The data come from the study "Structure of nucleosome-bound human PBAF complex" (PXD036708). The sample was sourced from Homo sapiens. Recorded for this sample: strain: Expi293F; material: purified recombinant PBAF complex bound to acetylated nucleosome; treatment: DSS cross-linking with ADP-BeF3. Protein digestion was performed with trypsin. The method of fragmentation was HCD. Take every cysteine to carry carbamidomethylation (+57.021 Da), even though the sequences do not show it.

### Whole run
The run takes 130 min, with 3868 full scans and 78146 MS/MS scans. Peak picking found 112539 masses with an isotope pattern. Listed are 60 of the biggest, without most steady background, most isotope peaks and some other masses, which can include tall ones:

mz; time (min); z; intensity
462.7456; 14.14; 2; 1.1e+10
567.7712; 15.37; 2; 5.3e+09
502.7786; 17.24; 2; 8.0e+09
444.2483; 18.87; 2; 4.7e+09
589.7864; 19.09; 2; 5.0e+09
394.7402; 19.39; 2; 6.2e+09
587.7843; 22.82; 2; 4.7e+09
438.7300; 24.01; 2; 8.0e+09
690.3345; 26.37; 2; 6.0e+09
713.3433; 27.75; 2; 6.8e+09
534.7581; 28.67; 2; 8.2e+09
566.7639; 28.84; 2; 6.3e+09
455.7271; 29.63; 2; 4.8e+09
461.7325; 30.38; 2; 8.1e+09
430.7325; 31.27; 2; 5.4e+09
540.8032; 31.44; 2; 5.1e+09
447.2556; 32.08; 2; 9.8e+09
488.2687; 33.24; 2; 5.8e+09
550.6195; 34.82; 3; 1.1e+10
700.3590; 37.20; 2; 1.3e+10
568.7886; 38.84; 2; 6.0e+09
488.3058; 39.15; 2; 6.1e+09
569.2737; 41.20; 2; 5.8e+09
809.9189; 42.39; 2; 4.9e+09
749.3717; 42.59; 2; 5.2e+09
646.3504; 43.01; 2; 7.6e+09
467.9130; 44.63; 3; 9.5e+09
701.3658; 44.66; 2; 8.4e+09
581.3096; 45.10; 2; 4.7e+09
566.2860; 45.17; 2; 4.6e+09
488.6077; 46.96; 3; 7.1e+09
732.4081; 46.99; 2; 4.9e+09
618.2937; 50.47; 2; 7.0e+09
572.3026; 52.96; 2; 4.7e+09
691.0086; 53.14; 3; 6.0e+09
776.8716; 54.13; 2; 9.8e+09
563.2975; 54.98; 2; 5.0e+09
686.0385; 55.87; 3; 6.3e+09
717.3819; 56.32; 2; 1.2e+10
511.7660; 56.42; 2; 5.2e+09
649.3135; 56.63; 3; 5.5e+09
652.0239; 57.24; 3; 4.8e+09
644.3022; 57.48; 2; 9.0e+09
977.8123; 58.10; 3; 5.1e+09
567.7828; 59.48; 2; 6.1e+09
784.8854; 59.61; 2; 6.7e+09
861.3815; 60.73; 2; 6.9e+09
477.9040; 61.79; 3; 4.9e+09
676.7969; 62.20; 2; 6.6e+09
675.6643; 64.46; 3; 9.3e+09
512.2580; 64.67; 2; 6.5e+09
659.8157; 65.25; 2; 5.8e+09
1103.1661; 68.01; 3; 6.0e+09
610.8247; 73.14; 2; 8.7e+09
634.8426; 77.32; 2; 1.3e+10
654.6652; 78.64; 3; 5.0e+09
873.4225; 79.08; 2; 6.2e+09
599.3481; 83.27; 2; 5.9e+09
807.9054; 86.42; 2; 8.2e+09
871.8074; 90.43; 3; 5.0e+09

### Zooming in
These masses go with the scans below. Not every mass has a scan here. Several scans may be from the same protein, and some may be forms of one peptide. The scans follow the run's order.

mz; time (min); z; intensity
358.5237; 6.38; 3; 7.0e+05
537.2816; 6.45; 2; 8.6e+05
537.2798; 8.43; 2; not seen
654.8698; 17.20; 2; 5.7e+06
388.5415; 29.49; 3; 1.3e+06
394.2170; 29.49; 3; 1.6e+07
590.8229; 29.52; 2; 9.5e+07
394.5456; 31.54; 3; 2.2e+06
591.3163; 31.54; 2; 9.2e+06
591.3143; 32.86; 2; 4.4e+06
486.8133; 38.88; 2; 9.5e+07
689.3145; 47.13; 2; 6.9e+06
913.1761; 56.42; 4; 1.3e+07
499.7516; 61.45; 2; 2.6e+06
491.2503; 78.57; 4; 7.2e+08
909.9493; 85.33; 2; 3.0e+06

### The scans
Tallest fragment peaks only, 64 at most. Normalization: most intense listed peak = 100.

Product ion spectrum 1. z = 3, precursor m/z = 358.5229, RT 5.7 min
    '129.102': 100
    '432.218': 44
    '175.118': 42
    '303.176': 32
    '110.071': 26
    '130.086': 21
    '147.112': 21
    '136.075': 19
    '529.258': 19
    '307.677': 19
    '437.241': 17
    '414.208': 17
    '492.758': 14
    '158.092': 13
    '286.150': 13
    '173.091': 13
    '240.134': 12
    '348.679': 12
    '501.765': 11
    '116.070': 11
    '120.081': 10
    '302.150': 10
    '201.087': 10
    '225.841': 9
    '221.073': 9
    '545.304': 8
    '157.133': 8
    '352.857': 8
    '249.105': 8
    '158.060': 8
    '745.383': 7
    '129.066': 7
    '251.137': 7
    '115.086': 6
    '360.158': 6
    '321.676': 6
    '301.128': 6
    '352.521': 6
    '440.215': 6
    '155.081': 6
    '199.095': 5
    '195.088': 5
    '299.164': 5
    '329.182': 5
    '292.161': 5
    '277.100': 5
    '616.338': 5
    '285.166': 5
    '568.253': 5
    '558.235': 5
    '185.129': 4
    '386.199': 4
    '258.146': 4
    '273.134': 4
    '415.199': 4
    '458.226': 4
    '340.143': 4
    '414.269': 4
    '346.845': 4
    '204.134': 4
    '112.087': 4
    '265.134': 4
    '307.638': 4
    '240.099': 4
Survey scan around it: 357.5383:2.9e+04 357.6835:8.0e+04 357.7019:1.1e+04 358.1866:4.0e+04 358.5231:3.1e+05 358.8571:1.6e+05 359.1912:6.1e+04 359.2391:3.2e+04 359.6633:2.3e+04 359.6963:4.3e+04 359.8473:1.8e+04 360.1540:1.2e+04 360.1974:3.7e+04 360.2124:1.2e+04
Matched peaks:
- y1 +R, 175.118
- y2 +Q, 303.176
- y3 +E, 432.218
- y4 +L, 545.304
- y5 +A, 616.338
- y6 +E, 745.383
- y7²⁺ +K, 437.241
- y8²⁺ +E, 501.765
- b2 +AE, 201.087
- b3 +K, 329.182
- b4 +E, 458.226
- b5 +A, 529.258
- b5²⁺, 265.134
- b6²⁺ +L, 321.676
- b7²⁺ +E, 386.199
- y1-NH3, 158.092
- y2-H2O, 285.166
- y2-NH3, 286.150
- y3-H2O, 414.208
- y3-NH3, 415.199
- y8-H2O²⁺, 492.758
- b4-H2O, 440.215
- a2, 173.091
- precursor-H2O³⁺, 352.521
- internal AL-CO, 157.133
- internal AL, 185.129
- internal EK-H2O, 240.134
- internal EK, 258.146
- immonium R-NH3, 112.087
Peptide: AEKEALEQR, near certain
Protein: Chromatin-remodeling ATPase INO80 (INO80, Q9ULG1)

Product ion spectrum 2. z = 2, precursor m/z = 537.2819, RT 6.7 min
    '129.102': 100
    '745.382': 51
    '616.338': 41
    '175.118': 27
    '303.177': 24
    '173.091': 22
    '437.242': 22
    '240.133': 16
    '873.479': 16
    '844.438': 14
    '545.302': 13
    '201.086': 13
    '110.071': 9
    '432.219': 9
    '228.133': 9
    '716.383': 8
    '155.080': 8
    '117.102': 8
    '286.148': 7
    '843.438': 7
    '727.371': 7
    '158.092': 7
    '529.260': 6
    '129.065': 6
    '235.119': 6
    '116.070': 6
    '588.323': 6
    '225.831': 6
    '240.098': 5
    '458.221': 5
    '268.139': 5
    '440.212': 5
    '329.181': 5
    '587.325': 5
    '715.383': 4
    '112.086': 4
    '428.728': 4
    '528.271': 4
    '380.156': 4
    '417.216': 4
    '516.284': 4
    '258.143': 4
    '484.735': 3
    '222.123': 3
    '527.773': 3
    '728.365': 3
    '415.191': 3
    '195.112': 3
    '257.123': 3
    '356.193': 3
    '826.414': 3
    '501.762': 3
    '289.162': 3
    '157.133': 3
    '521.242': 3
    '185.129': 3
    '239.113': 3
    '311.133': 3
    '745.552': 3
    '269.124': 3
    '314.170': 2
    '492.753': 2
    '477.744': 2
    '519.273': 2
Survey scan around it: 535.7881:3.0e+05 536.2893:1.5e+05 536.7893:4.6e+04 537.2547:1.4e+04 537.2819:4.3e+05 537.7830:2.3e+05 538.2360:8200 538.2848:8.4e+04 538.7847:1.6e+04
Same neutral mass as scan 1, at another charge. Shared peaks include that scan's y1, y2, y3, y4, y5, y6, y7²⁺ and y8²⁺.
Matched peaks:
- y1 +R, 175.118
- y2 +Q, 303.177
- y3 +E, 432.219
- y4 +L, 545.302
- y5 +A, 616.338
- y6 +E, 745.382
- y7 +K, 873.479
- y7²⁺, 437.242
- y8²⁺ +E, 501.762
- b2 +AE, 201.086
- b3 +K, 329.181
- b4 +E, 458.221
- b5 +A, 529.260
- y1-NH3, 158.092
- y2-NH3, 286.148
- y3-NH3, 415.191
- y6-H2O, 727.371
- y7-NH3²⁺, 428.728
- y8-H2O²⁺, 492.753
- b4-H2O, 440.212
- a2, 173.091
- precursor-H2O²⁺, 528.271
- internal AL-CO, 157.133
- internal AL, 185.129
- internal EK-H2O, 240.133
- internal EK, 258.143
- internal EAL, 314.170
- immonium R-NH3, 112.086
Peptide: AEKEALEQR, near certain
Protein: Chromatin-remodeling ATPase INO80 (INO80, Q9ULG1)

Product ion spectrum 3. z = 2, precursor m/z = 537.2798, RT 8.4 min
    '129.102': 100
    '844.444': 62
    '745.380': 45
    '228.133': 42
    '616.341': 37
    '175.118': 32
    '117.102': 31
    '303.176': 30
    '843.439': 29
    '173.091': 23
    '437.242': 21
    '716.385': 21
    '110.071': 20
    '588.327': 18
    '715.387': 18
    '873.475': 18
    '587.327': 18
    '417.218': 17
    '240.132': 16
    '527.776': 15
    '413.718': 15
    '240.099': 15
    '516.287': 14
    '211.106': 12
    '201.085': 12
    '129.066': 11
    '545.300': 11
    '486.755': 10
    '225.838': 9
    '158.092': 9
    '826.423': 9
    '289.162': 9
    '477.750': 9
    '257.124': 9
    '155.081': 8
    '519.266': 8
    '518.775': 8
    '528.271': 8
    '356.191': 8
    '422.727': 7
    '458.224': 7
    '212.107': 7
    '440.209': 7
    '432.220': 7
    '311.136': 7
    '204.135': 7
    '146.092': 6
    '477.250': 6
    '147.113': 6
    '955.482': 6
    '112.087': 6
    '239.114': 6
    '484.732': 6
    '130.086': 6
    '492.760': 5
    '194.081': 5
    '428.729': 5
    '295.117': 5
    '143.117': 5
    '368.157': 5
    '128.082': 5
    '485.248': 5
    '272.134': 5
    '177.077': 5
The same neutral mass as scan 1, in a different charge state, but 3 min later. Recurring here: scan 1's b4, y1, y2, y3, y4, y5, y6 and y7²⁺.
Matched peaks:
- y1 +R, 175.118
- y2 +Q, 303.176
- y3 +E, 432.220
- y4 +L, 545.300
- y5 +A, 616.341
- y6 +E, 745.380
- y7 +K, 873.475
- y7²⁺, 437.242
- b2 +AE, 201.085
- b4 +KE, 458.224
- y1-NH3, 158.092
- y7-NH3²⁺, 428.729
- y8-H2O²⁺, 492.760
- b4-H2O, 440.209
- a2, 173.091
- precursor-H2O²⁺, 528.271
- immonium R-NH3, 112.087
Peptide: AEKEALEQR, near certain
Protein: Chromatin-remodeling ATPase INO80 (INO80, Q9ULG1)

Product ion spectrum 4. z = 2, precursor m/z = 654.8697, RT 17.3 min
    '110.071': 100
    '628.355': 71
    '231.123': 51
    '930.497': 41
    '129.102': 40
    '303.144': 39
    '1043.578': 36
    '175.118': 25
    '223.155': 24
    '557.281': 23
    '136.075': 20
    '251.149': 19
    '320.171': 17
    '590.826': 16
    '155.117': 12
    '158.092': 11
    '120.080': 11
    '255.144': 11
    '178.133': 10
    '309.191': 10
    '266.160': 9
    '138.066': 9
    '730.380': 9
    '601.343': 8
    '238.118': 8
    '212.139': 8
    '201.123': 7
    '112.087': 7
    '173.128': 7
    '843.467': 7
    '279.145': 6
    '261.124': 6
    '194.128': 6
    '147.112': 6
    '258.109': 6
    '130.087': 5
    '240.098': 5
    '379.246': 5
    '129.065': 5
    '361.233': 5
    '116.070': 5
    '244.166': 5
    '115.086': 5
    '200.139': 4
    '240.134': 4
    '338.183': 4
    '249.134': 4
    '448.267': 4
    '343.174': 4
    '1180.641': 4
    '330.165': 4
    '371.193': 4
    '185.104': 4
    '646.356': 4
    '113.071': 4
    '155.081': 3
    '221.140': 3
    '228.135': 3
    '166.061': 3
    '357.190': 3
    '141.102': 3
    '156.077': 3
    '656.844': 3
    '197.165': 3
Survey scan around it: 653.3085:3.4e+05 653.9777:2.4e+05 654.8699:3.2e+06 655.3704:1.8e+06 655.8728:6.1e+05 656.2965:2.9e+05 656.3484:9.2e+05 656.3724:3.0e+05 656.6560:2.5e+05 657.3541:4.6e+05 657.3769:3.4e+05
Matched peaks:
- y1 +R, 175.118
- y5, 601.343
- y6 +E, 730.380
- y7 +I, 843.467
- y8 +S, 930.497
- y9 +L, 1043.578
- y10 +H, 1180.641
- y10²⁺, 590.826
- b2 +KH, 266.160
- b3 +L, 379.246
- y1-NH3, 158.092
- y3-NH3, 343.174
- b2-NH3, 249.134
- b3-H2O, 361.233
- b4-H2O, 448.267
- precursor-NH3²⁺, 646.356
- internal HLS-H2O, 320.171
- internal SIE, 330.165
- internal HLS, 338.183
- internal IEQ, 371.193
- immonium H, 110.071
- immonium R-NH3, 112.087
Peptide: KHLSIEQLNAR, near certain
Protein: Chromatin-remodeling ATPase INO80 (INO80, Q9ULG1)

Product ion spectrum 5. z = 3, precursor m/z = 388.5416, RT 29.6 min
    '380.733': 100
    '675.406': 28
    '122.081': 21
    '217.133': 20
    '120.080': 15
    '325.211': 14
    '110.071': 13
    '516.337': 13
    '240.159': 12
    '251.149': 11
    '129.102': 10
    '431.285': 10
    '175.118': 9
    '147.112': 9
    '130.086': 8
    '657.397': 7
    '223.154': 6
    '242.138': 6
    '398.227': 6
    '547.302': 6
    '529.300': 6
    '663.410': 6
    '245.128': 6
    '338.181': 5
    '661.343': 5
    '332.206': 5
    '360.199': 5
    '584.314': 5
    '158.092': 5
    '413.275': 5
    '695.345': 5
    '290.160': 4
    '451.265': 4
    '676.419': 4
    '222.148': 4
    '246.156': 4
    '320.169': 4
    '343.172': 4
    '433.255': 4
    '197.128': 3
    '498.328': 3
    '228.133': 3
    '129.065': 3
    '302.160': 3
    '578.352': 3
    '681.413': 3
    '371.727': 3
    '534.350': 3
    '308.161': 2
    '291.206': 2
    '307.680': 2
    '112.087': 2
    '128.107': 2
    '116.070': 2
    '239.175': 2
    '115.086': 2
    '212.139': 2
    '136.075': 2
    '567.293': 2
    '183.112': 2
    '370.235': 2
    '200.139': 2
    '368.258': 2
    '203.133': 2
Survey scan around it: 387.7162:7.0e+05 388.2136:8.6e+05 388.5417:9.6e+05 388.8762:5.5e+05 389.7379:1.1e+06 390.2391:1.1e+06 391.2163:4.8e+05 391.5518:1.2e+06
Matched peaks:
- y1 +R, 175.118
- y2 +A, 246.156
- y3 +N, 360.199
- y5 +Q(-17.03)L, 584.314
- b2 +HL, 251.149
- b3 +S, 338.181
- b4 +I, 451.265
- y1-NH3, 158.092
- y3-NH3, 343.172
- y5-NH3, 567.293
- y6-H2O, 695.345
- b3-H2O, 320.169
- b4-H2O, 433.255
- b4-H2O²⁺, 217.133
- a2, 223.154
- immonium H, 110.071
- immonium R-NH3, 112.087
Peptide: HLSIEQ(-17.03)LNAR, toss-up; else HLSIEQLN(-17.03)AR, long shot
Protein: Chromatin-remodeling ATPase INO80 (INO80, Q9ULG1), if the peptide is right

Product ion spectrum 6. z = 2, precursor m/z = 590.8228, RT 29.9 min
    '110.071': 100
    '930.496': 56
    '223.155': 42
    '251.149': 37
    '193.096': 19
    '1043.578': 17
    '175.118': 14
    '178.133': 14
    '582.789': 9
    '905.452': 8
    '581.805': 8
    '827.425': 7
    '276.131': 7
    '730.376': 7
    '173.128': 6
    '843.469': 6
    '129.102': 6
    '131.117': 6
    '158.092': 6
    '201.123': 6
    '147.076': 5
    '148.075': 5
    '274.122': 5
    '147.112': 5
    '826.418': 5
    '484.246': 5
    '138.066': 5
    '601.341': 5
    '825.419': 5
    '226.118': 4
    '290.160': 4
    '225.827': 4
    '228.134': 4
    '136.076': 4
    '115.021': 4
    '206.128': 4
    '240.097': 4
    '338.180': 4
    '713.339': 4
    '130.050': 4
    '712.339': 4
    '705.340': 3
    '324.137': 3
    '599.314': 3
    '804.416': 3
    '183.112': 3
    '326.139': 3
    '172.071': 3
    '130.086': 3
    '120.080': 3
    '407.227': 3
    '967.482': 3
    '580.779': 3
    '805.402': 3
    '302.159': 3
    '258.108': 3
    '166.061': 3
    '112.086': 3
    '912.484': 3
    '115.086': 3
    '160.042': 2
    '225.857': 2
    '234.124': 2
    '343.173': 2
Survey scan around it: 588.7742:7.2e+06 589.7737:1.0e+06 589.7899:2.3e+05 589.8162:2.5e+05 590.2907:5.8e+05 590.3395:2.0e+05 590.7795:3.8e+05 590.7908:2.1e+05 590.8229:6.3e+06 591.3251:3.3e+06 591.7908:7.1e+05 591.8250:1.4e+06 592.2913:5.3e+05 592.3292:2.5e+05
Compared with scan 4, this peptide measures about 128.09 Da lighter. The peaks in common include scan 4's y1, y5, y6, y7, y8 and y9. Moved by the same mass: scan 4's b3 to 251.149 (b2 here).
Matched peaks:
- y1 +R, 175.118
- y5, 601.341
- y6 +E, 730.376
- y7 +I, 843.469
- y8 +S, 930.496
- y9 +L, 1043.578
- b2 +HL, 251.149
- b3 +S, 338.180
- y1-NH3, 158.092
- y3-NH3, 343.173
- y8-H2O, 912.484
- b7-NH3, 804.416
- a2, 223.155
- internal LS-CO, 173.128
- internal LS-H2O, 183.112
- internal LS, 201.123
- internal LN, 228.134
- internal EQ-H2O, 240.097
- internal EQ, 258.108
- immonium H, 110.071
- immonium R-NH3, 112.086
Peptide: HLSIEQLNAR, near certain
Protein: Chromatin-remodeling ATPase INO80 (INO80, Q9ULG1)

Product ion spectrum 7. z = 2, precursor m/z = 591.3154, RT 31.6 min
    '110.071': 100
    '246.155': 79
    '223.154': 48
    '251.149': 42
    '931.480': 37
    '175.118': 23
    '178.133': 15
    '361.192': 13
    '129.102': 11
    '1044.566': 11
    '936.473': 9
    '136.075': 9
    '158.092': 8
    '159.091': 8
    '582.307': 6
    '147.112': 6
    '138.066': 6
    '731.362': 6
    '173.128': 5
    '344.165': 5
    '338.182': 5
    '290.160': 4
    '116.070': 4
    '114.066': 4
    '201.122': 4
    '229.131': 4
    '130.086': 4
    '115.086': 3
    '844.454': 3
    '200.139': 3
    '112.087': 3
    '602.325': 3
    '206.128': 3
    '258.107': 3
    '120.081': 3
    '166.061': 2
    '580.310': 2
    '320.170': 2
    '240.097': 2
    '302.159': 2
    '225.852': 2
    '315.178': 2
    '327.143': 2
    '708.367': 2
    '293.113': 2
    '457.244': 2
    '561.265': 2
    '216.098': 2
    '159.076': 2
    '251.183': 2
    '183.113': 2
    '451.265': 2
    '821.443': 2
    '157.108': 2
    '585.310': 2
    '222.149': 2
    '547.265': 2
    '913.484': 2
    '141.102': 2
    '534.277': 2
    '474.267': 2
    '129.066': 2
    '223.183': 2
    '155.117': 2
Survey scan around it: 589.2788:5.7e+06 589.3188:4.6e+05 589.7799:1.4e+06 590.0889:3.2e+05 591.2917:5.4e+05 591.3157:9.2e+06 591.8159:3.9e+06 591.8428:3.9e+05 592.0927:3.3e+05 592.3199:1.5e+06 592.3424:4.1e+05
Compared with scan 6, the neutral mass is about 0.99 Da heavier. Shared peaks include that scan's b2, b3 and y1. Shifted by that mass: scan 6's y5 to 602.325, y6 to 731.362, y7 to 844.454, y8 to 931.480, y9 to 1044.566.
Matched peaks:
- y1 +R, 175.118
- y2 +A, 246.155
- y4 +LN(+0.98), 474.267
- y5 +Q, 602.325
- y6 +E, 731.362
- y7 +I, 844.454
- y8 +S, 931.480
- y9 +L, 1044.566
- b2 +HL, 251.149
- b3 +S, 338.182
- b4 +I, 451.265
- b5 +E, 580.310
- b6 +Q, 708.367
- b7 +L, 821.443
- b8 +N(+0.98), 936.473
- y1-H2O, 157.108
- y1-NH3, 158.092
- y2-NH3, 229.131
- y4-NH3, 457.244
- b3-H2O, 320.170
- a2, 223.154
- precursor-H2O²⁺, 582.307
- internal LS-CO, 173.128
- internal LS-H2O, 183.113
- internal LS, 201.122
- internal EQ-H2O, 240.097
- internal EQ, 258.107
- immonium H, 110.071
- immonium R-NH3, 112.087
Peptide: HLSIEQLN(+0.98)AR, near certain
Protein: Chromatin-remodeling ATPase INO80 (INO80, Q9ULG1)

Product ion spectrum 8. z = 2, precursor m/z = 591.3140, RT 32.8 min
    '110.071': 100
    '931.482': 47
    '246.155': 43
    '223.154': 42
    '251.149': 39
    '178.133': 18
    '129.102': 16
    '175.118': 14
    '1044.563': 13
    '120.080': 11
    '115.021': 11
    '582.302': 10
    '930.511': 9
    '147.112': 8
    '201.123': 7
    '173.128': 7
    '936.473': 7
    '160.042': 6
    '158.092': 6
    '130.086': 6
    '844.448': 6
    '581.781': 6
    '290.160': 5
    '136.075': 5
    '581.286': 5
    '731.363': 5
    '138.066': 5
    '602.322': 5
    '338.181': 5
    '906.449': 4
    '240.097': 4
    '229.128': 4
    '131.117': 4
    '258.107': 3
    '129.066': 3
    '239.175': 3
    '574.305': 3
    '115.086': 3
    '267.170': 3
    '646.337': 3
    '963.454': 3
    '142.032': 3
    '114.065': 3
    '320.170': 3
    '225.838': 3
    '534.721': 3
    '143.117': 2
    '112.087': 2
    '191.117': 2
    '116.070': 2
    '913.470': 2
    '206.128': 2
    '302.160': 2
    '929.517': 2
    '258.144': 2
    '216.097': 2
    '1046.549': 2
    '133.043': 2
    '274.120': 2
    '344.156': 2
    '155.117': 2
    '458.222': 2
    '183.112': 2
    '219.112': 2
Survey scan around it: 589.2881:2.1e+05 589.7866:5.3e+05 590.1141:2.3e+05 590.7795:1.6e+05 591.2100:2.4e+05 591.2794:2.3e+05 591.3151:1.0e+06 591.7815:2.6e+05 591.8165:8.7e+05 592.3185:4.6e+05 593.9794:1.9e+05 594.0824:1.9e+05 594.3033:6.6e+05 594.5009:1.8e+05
The same precursor as scan 7. Recurring here: scan 7's b8, y1, y2, y5, y6, y7, y8 and y9.
Matched peaks:
- y1 +R, 175.118
- y2 +A, 246.155
- y5 +QLN(+0.98), 602.322
- y6 +E, 731.363
- y7 +I, 844.448
- y8 +S, 931.482
- y9 +L, 1044.563
- b2 +HL, 251.149
- b3 +S, 338.181
- b8, 936.473
- y1-NH3, 158.092
- y2-NH3, 229.128
- y3-NH3, 344.156
- y8-H2O, 913.470
- b3-H2O, 320.170
- a2, 223.154
- internal LS-CO, 173.128
- internal LS-H2O, 183.112
- internal LS, 201.123
- internal EQ-H2O, 240.097
- internal EQ, 258.107
- internal SIEQ, 458.222
- immonium H, 110.071
- immonium R-NH3, 112.087
Peptide: HLSIEQLN(+0.98)AR, near certain
Protein: Chromatin-remodeling ATPase INO80 (INO80, Q9ULG1)

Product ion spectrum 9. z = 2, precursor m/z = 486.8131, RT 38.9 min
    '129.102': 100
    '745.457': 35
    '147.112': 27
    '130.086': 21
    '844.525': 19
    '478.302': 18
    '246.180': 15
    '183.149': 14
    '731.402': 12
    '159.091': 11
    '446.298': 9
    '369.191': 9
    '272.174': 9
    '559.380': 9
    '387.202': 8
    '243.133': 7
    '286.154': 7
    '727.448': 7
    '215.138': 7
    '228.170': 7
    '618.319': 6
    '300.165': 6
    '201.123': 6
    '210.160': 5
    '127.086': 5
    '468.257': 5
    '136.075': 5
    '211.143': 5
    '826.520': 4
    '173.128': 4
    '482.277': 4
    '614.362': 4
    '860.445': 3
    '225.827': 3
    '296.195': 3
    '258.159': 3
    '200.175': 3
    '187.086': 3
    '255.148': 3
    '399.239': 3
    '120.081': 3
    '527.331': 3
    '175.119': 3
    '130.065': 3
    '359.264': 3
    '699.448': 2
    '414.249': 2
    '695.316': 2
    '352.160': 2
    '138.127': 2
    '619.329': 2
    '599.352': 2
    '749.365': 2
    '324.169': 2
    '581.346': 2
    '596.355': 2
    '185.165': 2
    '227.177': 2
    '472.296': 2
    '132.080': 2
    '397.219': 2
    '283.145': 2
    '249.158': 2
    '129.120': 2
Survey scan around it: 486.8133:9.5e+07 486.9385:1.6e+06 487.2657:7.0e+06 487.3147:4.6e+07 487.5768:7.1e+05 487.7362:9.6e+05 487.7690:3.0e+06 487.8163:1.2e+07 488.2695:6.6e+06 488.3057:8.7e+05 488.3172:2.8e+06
Matched peaks:
- y1 +K, 147.112
- y2 +V, 246.180
- y3 +I, 359.264
- y4 +S, 446.298
- y5 +L, 559.380
- y6 +W, 745.457
- y7 +V, 844.525
- b2 +KV, 228.170
- b3 +W, 414.249
- b4 +L, 527.331
- b5 +S, 614.362
- b6 +I, 727.448
- b7 +V, 826.520
- y1-H2O, 129.102
- y1-NH3, 130.086
- y4-NH3²⁺, 215.138
- b2-H2O, 210.160
- b2-NH3, 211.143
- b3-NH3, 397.219
- b5-H2O, 596.355
- a2, 200.175
- precursor-NH3²⁺, 478.302
- internal LS-CO, 173.128
- internal LS, 201.123
- internal VW-CO, 258.159
- internal VW, 286.154
- internal WLS-H2O, 369.191
- internal WLS, 387.202
- internal VWL, 399.239
- immonium W, 159.091
Peptide: KVWLSIVK, near certain
Protein: Chromatin-remodeling ATPase INO80 (INO80, Q9ULG1)

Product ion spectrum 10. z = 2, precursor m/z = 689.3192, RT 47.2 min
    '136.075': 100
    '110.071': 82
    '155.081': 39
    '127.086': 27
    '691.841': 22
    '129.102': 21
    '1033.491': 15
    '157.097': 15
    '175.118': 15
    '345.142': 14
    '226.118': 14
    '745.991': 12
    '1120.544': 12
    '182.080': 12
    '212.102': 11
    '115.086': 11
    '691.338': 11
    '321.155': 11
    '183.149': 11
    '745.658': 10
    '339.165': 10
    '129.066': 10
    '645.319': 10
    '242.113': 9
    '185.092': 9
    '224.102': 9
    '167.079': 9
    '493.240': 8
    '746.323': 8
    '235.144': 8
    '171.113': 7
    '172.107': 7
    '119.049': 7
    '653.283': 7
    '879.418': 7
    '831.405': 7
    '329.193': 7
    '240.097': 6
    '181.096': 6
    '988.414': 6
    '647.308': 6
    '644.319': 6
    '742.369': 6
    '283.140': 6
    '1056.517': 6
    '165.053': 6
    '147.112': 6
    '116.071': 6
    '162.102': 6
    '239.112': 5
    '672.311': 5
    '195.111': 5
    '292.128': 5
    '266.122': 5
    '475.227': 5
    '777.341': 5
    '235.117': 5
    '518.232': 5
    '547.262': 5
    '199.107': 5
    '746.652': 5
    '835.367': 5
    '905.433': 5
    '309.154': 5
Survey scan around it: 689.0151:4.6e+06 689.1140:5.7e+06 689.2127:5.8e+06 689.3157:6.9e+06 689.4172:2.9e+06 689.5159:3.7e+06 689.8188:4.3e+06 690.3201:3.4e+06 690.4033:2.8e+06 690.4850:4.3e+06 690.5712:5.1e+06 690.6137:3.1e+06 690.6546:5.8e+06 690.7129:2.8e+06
Matched peaks:
- y1 +Y, 182.080
- y2 +Y, 345.142
- b6, 742.369
- b7 +Y, 905.433
- b8 +Q, 1033.491
- b2-H2O, 226.118
- immonium Y, 136.075
Peptide: DKELQQYQYY, likely
Protein: Chromatin-remodeling ATPase INO80 (INO80, Q9ULG1), if the peptide is right

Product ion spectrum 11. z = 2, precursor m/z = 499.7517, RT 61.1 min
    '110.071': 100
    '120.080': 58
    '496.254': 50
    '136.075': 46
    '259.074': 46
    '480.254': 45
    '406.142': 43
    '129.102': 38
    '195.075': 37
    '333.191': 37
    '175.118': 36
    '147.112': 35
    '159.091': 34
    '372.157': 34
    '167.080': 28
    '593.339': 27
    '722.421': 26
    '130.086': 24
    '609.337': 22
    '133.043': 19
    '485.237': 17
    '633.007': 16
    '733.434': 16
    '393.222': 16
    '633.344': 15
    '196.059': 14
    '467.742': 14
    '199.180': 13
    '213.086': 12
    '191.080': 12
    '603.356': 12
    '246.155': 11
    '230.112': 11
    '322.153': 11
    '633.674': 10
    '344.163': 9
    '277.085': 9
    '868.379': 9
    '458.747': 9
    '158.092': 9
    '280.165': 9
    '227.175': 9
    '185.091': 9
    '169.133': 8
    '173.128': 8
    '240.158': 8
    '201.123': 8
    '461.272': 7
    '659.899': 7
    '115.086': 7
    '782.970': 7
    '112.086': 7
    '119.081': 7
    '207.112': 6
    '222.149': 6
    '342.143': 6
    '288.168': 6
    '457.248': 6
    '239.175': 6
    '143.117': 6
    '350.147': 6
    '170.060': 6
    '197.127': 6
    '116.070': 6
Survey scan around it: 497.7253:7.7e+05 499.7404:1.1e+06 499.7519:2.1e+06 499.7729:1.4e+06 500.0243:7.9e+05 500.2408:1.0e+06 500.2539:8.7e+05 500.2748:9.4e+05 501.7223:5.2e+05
Matched peaks:
- y1 +K, 147.112
- y2 +W, 333.191
- y3 +Y, 496.254
- y4 +L, 609.337
- y5 +L, 722.421
- b2 +EM(+15.99), 277.085
- y1-H2O, 129.102
- y1-NH3, 130.086
- b2-CH4SO, 213.086
- b2-H2O, 259.074
- b3-H2O, 372.157
- b4-H2O, 485.237
- immonium Y, 136.075
- immonium W, 159.091
Peptide: EM(+15.99)LLYWK, near certain
Protein: Chromatin-remodeling ATPase INO80 (INO80, Q9ULG1)

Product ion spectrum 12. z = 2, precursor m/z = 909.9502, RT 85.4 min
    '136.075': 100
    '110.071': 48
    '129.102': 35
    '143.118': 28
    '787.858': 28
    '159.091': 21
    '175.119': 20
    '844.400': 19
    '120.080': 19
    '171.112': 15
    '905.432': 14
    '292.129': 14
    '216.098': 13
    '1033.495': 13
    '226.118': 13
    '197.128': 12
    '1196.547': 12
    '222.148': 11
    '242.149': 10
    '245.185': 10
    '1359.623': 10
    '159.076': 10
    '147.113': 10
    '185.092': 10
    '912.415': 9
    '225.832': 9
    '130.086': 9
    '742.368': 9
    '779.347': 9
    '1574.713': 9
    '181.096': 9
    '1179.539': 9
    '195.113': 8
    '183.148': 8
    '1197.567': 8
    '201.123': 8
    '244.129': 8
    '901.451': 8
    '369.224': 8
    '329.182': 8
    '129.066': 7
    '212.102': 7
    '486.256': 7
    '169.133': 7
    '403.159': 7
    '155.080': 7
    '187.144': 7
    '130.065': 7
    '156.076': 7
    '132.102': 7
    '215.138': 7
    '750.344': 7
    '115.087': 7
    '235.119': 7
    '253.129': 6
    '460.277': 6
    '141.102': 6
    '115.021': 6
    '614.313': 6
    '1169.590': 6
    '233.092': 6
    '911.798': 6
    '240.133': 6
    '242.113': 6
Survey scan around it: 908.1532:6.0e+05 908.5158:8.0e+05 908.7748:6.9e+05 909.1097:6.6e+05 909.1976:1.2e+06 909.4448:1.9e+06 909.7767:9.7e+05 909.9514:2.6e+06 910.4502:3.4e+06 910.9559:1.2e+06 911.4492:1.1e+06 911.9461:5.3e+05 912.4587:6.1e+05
Matched peaks:
- y1 +L, 132.102
- y2 +L, 245.185
- y5 +SAG, 460.277
- b2 +DK, 244.129
- b4 +EL, 486.256
- b5 +Q, 614.313
- b6 +Q, 742.368
- b7 +Y, 905.432
- b8 +Q, 1033.495
- b9 +Y, 1196.547
- b10 +Y, 1359.623
- b13 +SAG, 1574.713
- b13²⁺, 787.858
- b14²⁺ +L, 844.400
- b2-H2O, 226.118
- b9-NH3, 1179.539
- b12-H2O²⁺, 750.344
- b13-NH3²⁺, 779.347
- internal SAG, 216.098
- internal AGL, 242.149
- internal SAGL, 329.182
- immonium Y, 136.075
Peptide: DKELQQYQYYSAGLL, very likely
Protein: Chromatin-remodeling ATPase INO80 (INO80, Q9ULG1)

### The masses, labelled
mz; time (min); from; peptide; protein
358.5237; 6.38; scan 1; AEKEALEQR; INO80
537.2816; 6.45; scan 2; AEKEALEQR; INO80
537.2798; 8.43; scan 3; AEKEALEQR; INO80
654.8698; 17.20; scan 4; KHLSIEQLNAR; INO80
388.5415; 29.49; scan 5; HLSIEQ(-17.03)LNAR (uncertain); INO80, if the peptide is right
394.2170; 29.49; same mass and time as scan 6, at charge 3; HLSIEQLNAR; INO80
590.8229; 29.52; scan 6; HLSIEQLNAR; INO80
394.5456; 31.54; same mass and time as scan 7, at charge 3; HLSIEQLN(+0.98)AR; INO80
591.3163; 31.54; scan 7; HLSIEQLN(+0.98)AR; INO80
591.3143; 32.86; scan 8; HLSIEQLN(+0.98)AR; INO80
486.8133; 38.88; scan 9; KVWLSIVK; INO80
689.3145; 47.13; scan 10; DKELQQYQYY (uncertain); INO80, if the peptide is right
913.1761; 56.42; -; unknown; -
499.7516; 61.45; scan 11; EM(+15.99)LLYWK; INO80
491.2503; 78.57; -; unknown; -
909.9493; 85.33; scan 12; DKELQQYQYYSAGLL; INO80

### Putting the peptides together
- Scans 1, 2, 3, 4, 6, 7, 8, 9, 11 and 12: 6 peptides of Chromatin-remodeling ATPase INO80 (INO80, Q9ULG1). These scans cover residues 177-191, 266-276, 279-286, 342-348 and 361-369 of its 1556 residues. Scans 5 and 10 may belong here too.